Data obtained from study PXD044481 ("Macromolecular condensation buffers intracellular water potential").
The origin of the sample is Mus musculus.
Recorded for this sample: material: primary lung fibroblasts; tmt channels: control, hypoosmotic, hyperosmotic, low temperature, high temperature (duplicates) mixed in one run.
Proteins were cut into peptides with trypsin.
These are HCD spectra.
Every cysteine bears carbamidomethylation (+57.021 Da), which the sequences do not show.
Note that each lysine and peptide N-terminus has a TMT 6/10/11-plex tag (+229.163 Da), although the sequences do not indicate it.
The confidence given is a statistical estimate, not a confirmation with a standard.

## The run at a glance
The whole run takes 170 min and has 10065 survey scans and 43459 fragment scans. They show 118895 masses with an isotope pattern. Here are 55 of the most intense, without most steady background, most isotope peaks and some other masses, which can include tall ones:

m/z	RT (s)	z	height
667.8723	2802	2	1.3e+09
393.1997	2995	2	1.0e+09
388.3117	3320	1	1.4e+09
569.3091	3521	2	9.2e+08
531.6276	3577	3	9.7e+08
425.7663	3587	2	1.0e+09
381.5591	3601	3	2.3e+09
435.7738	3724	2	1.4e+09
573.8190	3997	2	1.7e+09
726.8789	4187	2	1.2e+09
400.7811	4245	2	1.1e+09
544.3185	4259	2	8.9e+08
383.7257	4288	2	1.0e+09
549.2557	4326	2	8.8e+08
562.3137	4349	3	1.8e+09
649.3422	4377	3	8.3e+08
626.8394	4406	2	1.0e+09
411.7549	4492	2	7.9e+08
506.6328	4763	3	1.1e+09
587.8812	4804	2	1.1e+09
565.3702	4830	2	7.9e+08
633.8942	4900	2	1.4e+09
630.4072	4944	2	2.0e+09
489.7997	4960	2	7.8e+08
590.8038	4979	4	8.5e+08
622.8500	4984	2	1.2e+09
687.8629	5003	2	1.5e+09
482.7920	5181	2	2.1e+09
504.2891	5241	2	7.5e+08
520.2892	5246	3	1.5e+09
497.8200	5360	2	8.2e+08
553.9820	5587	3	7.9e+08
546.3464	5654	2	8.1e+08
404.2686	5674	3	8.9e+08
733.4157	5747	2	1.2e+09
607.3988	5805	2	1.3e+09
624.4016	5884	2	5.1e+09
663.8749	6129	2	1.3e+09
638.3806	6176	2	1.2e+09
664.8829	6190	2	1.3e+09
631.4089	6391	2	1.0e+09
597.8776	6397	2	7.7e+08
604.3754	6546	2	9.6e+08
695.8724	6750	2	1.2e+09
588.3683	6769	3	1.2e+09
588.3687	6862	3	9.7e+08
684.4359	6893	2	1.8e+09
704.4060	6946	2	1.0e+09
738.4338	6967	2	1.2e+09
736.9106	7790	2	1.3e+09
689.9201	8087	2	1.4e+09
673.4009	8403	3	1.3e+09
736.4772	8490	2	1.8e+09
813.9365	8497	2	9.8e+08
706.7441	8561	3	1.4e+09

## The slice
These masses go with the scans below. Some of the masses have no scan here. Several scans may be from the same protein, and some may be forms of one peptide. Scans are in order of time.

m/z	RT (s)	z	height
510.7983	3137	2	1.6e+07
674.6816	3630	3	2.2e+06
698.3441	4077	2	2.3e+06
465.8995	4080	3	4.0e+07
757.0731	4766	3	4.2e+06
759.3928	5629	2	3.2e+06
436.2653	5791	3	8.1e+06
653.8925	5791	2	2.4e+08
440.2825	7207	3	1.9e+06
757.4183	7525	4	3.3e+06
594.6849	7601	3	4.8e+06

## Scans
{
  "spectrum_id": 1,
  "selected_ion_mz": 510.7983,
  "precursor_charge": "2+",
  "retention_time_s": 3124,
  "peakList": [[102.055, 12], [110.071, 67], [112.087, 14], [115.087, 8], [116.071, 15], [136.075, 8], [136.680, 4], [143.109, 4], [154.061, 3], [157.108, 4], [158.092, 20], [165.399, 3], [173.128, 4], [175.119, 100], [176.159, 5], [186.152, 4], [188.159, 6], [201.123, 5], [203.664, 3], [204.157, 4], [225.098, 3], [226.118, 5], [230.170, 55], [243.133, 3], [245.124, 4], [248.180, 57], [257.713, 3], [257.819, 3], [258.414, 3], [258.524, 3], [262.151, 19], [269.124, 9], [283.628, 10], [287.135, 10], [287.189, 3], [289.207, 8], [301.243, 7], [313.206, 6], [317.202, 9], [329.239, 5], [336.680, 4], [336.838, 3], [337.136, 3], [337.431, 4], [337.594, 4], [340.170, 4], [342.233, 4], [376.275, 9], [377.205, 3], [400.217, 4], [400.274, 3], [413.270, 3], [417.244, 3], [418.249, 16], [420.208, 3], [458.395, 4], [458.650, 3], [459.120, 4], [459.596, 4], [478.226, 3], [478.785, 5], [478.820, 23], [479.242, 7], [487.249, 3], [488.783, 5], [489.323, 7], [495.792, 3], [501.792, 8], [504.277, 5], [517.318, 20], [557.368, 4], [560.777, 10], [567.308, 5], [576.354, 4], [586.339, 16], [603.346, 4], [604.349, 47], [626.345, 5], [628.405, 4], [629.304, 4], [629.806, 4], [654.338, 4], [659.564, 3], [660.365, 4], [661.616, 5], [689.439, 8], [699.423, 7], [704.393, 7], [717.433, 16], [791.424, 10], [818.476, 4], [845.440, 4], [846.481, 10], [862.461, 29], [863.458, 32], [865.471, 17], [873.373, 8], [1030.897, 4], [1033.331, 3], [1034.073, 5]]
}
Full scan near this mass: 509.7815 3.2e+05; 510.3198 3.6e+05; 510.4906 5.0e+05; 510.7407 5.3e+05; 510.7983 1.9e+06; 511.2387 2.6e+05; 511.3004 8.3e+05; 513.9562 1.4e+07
Matched peaks:
175.119,y1
417.244,y3
504.277,y4
603.346,y5
704.393,y6
317.202,b1
418.249,b2
517.318,b3
604.349,b4
717.433,b5
846.481,b6
157.108,y1-18
158.092,y1-17
287.135,y2-17
400.217,y3-17
487.249,y4-17
586.339,b4-18
699.423,b5-18
289.207,a1
489.323,a3
576.354,a4
689.439,a5
818.476,a6
501.792,parent-18^2+
102.055,Imm-E
112.087,Imm-R-17
230.170,tag ion
Ranking:
1. STVSLER (secure)
Protein: Prostaglandin F2 receptor negative regulator (Ptgfrn, Q9WV91)

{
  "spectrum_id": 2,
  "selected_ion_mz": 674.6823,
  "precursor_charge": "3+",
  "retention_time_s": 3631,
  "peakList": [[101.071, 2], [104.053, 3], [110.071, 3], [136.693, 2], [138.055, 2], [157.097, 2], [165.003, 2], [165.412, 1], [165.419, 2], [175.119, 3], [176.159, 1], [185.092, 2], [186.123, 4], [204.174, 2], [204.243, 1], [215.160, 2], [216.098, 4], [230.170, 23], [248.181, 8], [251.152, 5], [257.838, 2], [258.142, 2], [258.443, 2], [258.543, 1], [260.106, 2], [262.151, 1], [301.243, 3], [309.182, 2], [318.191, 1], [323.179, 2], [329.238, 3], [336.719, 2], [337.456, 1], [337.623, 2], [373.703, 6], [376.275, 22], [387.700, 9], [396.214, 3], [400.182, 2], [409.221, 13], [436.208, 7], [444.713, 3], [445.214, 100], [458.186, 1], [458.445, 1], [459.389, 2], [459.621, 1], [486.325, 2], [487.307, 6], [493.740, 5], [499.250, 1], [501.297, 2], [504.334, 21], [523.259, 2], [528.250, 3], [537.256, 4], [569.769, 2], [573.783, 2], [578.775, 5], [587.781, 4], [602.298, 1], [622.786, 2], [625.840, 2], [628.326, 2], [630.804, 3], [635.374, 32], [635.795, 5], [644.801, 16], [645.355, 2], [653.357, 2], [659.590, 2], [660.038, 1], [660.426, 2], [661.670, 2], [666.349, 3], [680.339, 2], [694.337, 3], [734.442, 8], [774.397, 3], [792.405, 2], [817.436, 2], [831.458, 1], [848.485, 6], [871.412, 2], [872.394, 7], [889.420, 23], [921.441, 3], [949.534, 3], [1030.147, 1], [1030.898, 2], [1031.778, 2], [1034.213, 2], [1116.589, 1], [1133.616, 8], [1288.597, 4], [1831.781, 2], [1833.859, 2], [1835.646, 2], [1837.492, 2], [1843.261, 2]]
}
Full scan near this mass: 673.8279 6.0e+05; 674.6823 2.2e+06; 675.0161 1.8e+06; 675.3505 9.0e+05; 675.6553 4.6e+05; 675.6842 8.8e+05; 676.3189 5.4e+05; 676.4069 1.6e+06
Matched peaks:
376.275,y1
504.334,y2
635.374,y3
318.191,y3^2+
734.442,y4
848.485,y5
949.534,y6
1133.616,y8
501.297,b2
251.152,b2^2+
645.355,b4
323.179,b4^2+
774.397,b5
387.700,b5^2+
889.420,b6
445.214,b6^2+
493.740,b7^2+
537.256,b8^2+
587.781,b9^2+
1288.597,b10
644.801,b10^2+
694.337,b11^2+
486.325,y2-18
487.307,y2-17
831.458,y5-17
1116.589,y8-17
680.339,y10-18^2+
628.326,b4-17
871.412,b6-18
872.394,b6-17
436.208,b6-18^2+
528.250,b8-18^2+
578.775,b9-18^2+
635.795,b10-18^2+
157.097,internal PS-28
185.092,internal PS
216.098,internal TN
260.106,internal MQ
400.182,internal PSTN
499.250,internal PSTNV
101.071,Imm-Q
104.053,Imm-M
230.170,tag ion
Ranking:
1. RDGSEDPSTNVMQK (secure)
Protein: Nonsense-mediated mRNA decay factor SMG9 (Smg9, Q9DB90)

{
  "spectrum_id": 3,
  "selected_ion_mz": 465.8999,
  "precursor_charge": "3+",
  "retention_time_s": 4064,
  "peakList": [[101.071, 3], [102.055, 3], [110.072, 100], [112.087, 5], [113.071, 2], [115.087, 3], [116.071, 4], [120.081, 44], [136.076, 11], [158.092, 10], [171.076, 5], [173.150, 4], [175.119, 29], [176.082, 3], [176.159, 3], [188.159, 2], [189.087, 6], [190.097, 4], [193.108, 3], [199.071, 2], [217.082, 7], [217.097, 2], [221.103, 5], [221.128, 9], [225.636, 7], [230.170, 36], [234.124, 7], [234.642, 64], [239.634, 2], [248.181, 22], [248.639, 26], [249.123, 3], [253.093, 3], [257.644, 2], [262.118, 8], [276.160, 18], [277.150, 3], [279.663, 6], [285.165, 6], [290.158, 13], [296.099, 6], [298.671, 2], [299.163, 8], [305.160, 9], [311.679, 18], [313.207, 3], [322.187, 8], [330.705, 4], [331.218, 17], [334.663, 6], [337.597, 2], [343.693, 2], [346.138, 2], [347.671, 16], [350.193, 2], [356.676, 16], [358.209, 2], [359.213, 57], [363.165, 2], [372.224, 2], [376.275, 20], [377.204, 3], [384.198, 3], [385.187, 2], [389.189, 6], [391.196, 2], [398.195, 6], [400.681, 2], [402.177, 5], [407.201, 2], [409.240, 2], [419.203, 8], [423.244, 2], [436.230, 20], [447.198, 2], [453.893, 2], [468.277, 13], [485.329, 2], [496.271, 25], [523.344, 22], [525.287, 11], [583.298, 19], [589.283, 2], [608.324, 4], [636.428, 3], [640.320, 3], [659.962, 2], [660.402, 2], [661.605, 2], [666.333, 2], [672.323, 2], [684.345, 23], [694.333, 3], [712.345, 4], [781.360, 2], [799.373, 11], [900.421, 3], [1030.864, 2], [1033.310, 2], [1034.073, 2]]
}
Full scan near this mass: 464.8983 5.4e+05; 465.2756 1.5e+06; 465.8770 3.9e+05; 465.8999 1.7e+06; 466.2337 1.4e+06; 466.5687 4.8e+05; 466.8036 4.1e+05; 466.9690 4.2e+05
Matched peaks:
175.119,y1
322.187,y2
436.230,y3
583.298,y4
684.345,y5
799.373,y6
900.421,y7
359.213,b1
496.271,b2
248.639,b2^2+
299.163,b3^2+
712.345,b4
356.676,b4^2+
407.201,b5^2+
158.092,y1-17
305.160,y2-17
419.203,y3-17
666.333,y5-18
781.360,y6-18
239.634,b2-18^2+
290.158,b3-18^2+
694.333,b4-18
347.671,b4-18^2+
398.195,b5-18^2+
331.218,a1
468.277,a2
189.087,internal TD-28
199.071,internal TD-18
217.082,internal TD
221.128,internal TF-28
234.124,internal FN-28
249.123,internal TF
262.118,internal FN
363.165,internal TFN
102.055,Imm-E
110.072,Imm-H
112.087,Imm-R-17
120.081,Imm-F
230.170,tag ion
Ranking:
1. EHTDTFNFR (secure)
Protein: Prostaglandin F2 receptor negative regulator (Ptgfrn, Q9WV91)

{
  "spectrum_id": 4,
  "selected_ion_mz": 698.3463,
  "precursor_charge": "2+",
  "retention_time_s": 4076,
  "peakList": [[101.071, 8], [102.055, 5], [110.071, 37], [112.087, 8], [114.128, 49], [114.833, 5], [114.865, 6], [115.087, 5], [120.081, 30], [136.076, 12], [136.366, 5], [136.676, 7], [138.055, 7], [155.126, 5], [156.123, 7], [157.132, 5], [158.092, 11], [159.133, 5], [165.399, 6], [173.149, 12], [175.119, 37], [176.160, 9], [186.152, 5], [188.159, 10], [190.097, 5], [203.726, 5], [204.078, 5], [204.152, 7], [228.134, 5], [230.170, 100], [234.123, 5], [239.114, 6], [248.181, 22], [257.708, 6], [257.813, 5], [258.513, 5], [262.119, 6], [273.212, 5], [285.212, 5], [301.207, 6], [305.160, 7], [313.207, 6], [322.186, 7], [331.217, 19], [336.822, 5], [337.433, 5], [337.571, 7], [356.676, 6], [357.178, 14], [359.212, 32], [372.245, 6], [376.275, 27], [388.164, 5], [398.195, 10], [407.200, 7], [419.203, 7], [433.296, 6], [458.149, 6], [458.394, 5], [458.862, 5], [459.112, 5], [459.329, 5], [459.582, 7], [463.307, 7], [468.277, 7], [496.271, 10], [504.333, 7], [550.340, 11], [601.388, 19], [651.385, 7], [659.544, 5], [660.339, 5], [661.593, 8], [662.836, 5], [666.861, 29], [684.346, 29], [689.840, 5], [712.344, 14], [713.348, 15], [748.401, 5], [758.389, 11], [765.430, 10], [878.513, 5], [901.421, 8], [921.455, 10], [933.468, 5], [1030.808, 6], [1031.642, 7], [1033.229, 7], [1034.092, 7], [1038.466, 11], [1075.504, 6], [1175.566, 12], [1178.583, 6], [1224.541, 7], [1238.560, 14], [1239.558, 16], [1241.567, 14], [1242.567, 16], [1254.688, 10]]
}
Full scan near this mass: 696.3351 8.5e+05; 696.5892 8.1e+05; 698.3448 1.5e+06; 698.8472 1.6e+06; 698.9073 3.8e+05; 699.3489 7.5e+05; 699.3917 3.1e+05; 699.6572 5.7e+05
Same neutral mass as scan 3, in a different charge state and at about the same time. The peaks in common include scan 3's b1, b2, b4, b4^2+, b5^2+, y1, y2 and y5.
Matched peaks:
175.119,y1
322.186,y2
684.346,y5
359.212,b1
496.271,b2
712.344,b4
356.676,b4^2+
407.200,b5^2+
158.092,y1-17
305.160,y2-17
419.203,y3-17
398.195,b5-18^2+
331.217,a1
468.277,a2
102.055,Imm-E
110.071,Imm-H
112.087,Imm-R-17
120.081,Imm-F
230.170,tag ion
Ranking:
1. EHTDTFNFR (secure)
Protein: Prostaglandin F2 receptor negative regulator (Ptgfrn, Q9WV91)

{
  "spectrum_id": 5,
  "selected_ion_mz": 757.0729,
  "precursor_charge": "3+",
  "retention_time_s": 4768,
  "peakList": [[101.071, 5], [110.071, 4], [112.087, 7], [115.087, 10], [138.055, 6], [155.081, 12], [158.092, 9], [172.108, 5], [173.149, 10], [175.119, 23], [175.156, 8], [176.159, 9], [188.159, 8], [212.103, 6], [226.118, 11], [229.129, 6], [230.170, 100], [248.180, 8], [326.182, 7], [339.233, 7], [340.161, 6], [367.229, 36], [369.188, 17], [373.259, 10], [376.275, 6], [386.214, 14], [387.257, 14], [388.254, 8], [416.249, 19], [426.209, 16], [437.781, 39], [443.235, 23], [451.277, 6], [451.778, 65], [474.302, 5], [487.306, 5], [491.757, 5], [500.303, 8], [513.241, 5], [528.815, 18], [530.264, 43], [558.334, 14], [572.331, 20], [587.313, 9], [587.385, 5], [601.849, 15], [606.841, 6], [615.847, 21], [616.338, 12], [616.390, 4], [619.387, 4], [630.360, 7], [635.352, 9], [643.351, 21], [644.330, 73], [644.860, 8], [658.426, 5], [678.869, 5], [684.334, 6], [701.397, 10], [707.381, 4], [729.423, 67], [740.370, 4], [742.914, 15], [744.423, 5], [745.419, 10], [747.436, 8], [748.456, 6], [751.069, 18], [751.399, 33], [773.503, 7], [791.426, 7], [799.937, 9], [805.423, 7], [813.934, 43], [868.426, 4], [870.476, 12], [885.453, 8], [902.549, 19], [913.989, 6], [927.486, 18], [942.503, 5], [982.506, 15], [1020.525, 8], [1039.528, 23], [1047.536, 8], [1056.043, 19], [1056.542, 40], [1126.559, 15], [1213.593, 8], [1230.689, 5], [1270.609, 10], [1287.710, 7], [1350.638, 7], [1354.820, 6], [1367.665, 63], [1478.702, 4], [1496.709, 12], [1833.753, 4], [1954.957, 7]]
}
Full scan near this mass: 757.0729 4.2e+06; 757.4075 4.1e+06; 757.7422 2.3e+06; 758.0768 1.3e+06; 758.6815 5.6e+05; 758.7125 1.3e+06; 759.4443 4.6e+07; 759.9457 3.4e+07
Matched peaks:
175.119,y1
386.214,y4
443.235,y5
530.264,y6
643.351,y7
885.453,y9
982.506,y10
491.757,y10^2+
1039.528,y11
1126.559,y12
1213.593,y13
1270.609,y14
1367.665,y15
684.334,y15^2+
1496.709,y16
927.486,y17^2+
416.249,b1
773.503,b2
387.257,b2^2+
902.549,b3
451.778,b3^2+
500.303,b4^2+
528.815,b5^2+
572.331,b6^2+
1230.689,b7
615.847,b7^2+
1287.710,b8
813.934,b11^2+
870.476,b12^2+
913.989,b13^2+
942.503,b14^2+
158.092,y1-17
369.188,y4-17
426.209,y5-17
513.241,y6-17
740.370,y8-17
868.426,y9-17
1350.638,y15-17
1478.702,y16-18
606.841,b7-18^2+
635.352,b8-18^2+
805.423,b11-17^2+
388.254,a1
751.069,parent-18^3+
751.399,parent-17^3+
155.081,internal PG
212.103,internal GPG
226.118,internal PQ
340.161,internal PQN
487.306,internal KE
101.071,Imm-Q
112.087,Imm-R-17
230.170,tag ion
Ranking:
1. WKEPGSSGPQNLSGPGGR (secure)
Protein: Nonsense-mediated mRNA decay factor SMG9 (Smg9, Q9DB90)

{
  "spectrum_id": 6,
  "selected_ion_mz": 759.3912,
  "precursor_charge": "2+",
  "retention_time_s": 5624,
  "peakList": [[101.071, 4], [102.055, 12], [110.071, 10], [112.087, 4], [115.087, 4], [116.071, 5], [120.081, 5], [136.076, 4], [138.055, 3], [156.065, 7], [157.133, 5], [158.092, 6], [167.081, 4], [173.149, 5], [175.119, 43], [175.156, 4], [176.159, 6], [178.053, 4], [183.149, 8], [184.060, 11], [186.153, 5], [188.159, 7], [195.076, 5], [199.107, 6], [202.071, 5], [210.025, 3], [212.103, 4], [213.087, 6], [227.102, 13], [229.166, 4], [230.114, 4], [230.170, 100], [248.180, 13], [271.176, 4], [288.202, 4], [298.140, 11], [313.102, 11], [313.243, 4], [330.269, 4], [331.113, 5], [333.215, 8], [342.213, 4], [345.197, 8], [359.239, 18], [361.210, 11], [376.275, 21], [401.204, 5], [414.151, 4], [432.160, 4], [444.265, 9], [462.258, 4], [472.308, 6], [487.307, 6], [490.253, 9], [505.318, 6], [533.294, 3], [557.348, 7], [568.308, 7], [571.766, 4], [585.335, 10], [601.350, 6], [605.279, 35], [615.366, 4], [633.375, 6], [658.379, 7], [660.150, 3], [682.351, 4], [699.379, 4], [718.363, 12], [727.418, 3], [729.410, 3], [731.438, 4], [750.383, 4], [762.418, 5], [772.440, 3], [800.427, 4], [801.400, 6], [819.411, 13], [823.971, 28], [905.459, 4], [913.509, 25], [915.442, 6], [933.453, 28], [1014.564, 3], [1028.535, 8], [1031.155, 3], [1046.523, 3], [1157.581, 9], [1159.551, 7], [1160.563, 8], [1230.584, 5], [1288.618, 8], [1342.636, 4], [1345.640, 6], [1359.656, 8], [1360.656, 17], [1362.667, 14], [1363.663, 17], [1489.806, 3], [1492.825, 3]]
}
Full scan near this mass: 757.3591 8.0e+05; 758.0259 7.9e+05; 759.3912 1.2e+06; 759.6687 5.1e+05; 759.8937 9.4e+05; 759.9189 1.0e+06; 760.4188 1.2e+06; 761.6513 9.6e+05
Matched peaks:
175.119,y1
288.202,y2
359.239,y3
585.335,y5
699.379,y6
800.427,y7
913.509,y8
1028.535,y9
1157.581,y10
361.210,b1
490.253,b2
605.279,b3
718.363,b4
819.411,b5
933.453,b6
1159.551,b8
1230.584,b9
158.092,y1-17
271.176,y2-17
342.213,y3-17
568.308,y5-17
682.351,y6-17
801.400,b5-18
915.442,b6-18
333.215,a1
462.258,a2
905.459,a6
750.383,parent-18^2+
298.140,internal PEA
102.055,Imm-E
112.087,Imm-R-17
230.170,tag ion
1160.563,b8 iso1
Ranking:
1. MEDLTNPEAIR (secure)
Protein: MKIAA0187 protein (Bms1, Q6ZQH0)

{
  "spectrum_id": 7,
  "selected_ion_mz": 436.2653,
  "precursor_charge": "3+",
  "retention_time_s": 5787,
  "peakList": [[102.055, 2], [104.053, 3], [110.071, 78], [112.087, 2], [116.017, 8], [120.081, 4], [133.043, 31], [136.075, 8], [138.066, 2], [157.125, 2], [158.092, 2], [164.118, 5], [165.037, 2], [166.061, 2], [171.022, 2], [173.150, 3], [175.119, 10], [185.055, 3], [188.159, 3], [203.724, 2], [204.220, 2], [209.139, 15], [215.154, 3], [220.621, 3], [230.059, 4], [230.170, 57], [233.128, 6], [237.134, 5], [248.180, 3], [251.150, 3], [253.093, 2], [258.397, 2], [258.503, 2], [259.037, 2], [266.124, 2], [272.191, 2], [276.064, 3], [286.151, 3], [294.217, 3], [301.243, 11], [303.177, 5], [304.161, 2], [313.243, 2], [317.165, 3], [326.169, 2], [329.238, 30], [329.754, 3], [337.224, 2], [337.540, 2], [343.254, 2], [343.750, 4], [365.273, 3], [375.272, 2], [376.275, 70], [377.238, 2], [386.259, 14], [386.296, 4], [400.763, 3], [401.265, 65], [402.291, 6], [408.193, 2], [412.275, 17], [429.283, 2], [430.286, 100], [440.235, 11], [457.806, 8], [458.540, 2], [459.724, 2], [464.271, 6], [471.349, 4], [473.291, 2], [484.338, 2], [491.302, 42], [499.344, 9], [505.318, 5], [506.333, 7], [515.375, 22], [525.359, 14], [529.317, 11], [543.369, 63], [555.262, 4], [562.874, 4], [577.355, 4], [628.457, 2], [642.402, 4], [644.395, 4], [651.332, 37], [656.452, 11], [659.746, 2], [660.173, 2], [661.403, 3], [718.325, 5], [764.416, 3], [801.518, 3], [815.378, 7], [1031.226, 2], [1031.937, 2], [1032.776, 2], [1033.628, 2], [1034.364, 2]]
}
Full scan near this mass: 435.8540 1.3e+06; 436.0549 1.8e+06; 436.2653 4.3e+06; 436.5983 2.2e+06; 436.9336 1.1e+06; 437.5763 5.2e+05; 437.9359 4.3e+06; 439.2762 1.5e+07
Matched peaks:
376.275,y1
491.302,y2
651.332,y3
326.169,y3^2+
764.416,y4
329.238,b1
430.286,b2
543.369,b3
656.452,b4
473.291,y2-18
317.165,y3-18^2+
412.275,b2-18
525.359,b3-18
301.243,a1
402.291,a2
515.375,a3
628.457,a4
276.064,internal CD
133.043,Imm-C(cam)
230.170,tag ion
Ranking:
1. VTILCDK (secure)
Protein: Polyadenylate-binding protein 2 (Pabpn1, Q8CCS6) (or a close relative)

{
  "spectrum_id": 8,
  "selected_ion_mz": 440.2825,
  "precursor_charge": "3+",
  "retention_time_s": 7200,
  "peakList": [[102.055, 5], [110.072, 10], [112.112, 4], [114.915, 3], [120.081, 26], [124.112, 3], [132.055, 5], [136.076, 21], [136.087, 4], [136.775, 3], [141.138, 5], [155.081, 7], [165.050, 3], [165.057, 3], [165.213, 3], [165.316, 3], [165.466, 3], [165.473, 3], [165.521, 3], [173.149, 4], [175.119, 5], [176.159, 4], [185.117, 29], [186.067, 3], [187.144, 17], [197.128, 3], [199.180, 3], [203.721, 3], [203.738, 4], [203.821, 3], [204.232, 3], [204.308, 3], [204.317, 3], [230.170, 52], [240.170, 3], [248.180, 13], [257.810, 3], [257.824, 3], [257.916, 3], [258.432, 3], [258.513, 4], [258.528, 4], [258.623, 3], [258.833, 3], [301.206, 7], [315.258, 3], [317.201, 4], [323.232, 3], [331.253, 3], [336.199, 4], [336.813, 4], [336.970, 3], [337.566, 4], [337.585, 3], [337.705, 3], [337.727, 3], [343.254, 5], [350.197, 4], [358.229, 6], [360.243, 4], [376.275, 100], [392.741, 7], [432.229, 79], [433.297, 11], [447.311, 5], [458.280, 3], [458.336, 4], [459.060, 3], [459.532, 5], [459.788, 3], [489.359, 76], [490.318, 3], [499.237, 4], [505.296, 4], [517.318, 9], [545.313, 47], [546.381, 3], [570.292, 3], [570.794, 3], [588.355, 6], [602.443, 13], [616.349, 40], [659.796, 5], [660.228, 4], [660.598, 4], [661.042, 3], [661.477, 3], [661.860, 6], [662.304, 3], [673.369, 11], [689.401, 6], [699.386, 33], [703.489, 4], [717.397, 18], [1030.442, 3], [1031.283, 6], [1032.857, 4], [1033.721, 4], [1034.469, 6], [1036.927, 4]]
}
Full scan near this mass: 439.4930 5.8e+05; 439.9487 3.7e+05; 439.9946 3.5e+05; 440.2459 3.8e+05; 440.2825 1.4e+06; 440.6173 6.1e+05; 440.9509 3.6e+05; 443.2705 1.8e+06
Matched peaks:
376.275,y1
489.359,y2
602.443,y3
703.489,y4
317.201,b1
432.229,b2
545.313,b3
616.349,b4
717.397,b5
699.386,b5-18
517.318,a3
588.355,a4
689.401,a5
230.170,tag ion
Ranking:
1. SDIATLLK (secure)
Protein: Ubiquitin carboxyl-terminal hydrolase 15 (Usp15, Q8R5H1)

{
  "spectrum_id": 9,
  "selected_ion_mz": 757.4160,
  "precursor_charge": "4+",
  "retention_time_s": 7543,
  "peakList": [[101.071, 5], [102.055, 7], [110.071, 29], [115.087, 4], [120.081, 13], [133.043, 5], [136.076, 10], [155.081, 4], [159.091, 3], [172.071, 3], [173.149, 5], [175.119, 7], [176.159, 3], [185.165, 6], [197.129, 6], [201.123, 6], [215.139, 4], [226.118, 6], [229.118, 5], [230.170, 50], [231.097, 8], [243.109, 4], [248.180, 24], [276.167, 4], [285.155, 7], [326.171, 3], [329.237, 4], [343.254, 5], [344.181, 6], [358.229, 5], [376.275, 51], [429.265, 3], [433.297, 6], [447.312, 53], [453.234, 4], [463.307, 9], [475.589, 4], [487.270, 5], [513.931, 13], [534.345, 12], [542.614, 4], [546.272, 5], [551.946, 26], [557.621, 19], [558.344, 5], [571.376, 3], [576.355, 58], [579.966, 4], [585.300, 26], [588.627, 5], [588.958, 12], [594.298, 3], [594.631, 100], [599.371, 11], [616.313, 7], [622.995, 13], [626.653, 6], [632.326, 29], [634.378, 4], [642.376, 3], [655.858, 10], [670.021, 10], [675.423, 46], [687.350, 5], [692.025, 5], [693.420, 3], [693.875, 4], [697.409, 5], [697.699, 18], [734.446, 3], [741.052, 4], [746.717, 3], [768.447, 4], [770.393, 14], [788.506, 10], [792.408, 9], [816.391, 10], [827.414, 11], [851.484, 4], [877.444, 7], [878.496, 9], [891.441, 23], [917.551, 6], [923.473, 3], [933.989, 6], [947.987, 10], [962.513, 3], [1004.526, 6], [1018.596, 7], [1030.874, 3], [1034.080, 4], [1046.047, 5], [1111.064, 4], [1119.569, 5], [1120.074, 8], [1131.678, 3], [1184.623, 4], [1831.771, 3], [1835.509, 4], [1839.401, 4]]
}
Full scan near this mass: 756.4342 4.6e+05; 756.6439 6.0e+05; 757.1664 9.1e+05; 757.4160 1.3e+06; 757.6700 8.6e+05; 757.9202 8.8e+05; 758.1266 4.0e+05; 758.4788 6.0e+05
Matched peaks: nothing assigned
Ranking: no confident match

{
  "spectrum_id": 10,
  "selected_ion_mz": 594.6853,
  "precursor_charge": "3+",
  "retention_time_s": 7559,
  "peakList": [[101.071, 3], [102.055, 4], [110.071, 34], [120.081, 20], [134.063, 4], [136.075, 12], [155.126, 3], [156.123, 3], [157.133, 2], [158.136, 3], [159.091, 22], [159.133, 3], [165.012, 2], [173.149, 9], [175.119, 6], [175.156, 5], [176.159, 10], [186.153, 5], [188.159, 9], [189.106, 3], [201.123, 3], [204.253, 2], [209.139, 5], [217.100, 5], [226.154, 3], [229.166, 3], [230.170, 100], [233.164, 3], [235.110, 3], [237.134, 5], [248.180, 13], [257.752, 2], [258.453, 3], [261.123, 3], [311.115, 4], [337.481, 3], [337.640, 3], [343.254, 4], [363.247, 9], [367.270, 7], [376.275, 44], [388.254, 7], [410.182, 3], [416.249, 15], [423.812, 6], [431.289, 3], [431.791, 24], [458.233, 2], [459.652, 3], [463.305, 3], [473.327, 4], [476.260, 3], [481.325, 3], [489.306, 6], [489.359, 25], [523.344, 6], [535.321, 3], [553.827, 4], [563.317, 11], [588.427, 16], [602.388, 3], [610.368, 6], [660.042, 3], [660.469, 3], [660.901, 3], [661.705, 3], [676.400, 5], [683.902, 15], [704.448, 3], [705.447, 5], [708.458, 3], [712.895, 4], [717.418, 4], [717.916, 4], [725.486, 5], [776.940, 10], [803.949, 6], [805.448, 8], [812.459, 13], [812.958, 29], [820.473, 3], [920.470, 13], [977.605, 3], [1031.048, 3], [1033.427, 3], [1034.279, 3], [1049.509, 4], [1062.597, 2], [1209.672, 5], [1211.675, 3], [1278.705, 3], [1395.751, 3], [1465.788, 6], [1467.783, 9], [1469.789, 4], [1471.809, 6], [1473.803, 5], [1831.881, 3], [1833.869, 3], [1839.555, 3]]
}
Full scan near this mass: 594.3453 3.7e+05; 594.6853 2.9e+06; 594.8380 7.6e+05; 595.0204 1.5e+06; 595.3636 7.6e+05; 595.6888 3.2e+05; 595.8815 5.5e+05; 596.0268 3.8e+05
Matched peaks:
376.275,y1
367.270,y2^2+
431.791,y3^2+
977.605,y4
489.306,y4^2+
553.827,y5^2+
610.368,y6^2+
683.902,y7^2+
416.249,b1
563.317,b2
676.400,b3
805.448,b4
920.470,b5
1049.509,b6
388.254,a1
535.321,a2
102.055,Imm-E
120.081,Imm-F
159.091,Imm-W
230.170,tag ion
Ranking:
1. WFLEDEKK (secure)
Protein: Transcobalamin-2 (Tcn2, O88968)

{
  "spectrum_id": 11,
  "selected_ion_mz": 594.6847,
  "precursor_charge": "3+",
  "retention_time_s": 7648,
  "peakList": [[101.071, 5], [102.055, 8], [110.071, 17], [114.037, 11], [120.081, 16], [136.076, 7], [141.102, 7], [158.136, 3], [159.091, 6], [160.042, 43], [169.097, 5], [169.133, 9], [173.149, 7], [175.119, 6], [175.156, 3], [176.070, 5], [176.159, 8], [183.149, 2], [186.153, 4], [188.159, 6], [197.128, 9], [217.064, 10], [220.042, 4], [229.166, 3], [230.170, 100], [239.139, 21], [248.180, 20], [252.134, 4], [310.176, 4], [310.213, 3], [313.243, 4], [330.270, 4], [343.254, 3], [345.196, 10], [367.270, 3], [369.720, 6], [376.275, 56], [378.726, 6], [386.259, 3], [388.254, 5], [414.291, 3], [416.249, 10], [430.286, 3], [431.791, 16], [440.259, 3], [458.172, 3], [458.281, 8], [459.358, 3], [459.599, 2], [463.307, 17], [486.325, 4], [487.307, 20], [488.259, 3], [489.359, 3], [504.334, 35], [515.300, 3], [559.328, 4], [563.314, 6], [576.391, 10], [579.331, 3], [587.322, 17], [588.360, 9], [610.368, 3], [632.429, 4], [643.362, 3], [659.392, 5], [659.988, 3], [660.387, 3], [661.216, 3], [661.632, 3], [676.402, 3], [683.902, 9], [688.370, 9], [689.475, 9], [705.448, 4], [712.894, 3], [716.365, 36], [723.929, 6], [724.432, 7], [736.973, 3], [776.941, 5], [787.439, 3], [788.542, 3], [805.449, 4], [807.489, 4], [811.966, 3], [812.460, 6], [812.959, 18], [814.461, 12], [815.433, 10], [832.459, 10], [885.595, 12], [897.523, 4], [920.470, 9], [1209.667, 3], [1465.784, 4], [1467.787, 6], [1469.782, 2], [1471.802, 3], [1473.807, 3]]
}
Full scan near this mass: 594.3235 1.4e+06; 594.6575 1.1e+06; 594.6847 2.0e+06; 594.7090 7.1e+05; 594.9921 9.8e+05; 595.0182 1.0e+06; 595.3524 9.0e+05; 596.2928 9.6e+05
Same precursor as scan 10. Recurring here: scan 10's b3, b4, b5, y1, y2^2+, y3^2+, y6^2+ and y7^2+.
Matched peaks:
376.275,y1
367.270,y2^2+
431.791,y3^2+
610.368,y6^2+
683.902,y7^2+
416.249,b1
563.314,b2
676.402,b3
805.449,b4
920.470,b5
787.439,b4-18
388.254,a1
102.055,Imm-E
120.081,Imm-F
159.091,Imm-W
230.170,tag ion
Ranking:
1. WFLEDEKK (secure)
Protein: Transcobalamin-2 (Tcn2, O88968)

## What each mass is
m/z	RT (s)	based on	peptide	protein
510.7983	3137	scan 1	STVSLER	Ptgfrn
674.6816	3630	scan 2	RDGSEDPSTNVMQK	Smg9
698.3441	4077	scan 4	EHTDTFNFR	Ptgfrn
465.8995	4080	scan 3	EHTDTFNFR	Ptgfrn
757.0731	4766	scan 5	WKEPGSSGPQNLSGPGGR	Smg9
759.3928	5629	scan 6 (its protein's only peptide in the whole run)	MEDLTNPEAIR	Bms1 (rests on one peptide)
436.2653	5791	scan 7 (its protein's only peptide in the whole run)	VTILCDK	Pabpn1 (or a close relative) (rests on one peptide)
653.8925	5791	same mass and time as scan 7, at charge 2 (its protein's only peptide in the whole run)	VTILCDK	Pabpn1 (or a close relative) (rests on one peptide)
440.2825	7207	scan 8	SDIATLLK	Usp15
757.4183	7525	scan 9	unlabelled	-
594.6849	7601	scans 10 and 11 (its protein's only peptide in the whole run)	WFLEDEKK	Tcn2 (rests on one peptide)

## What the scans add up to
- Scans 1, 3 and 4: 2 peptides of Prostaglandin F2 receptor negative regulator (Ptgfrn, Q9WV91). These scans cover residues 493-501 and 764-770 of its 879 residues.
- Scans 2 and 5: 2 peptides of Nonsense-mediated mRNA decay factor SMG9 (Smg9, Q9DB90). These scans cover residues 20-37 and 50-63 of its 520 residues.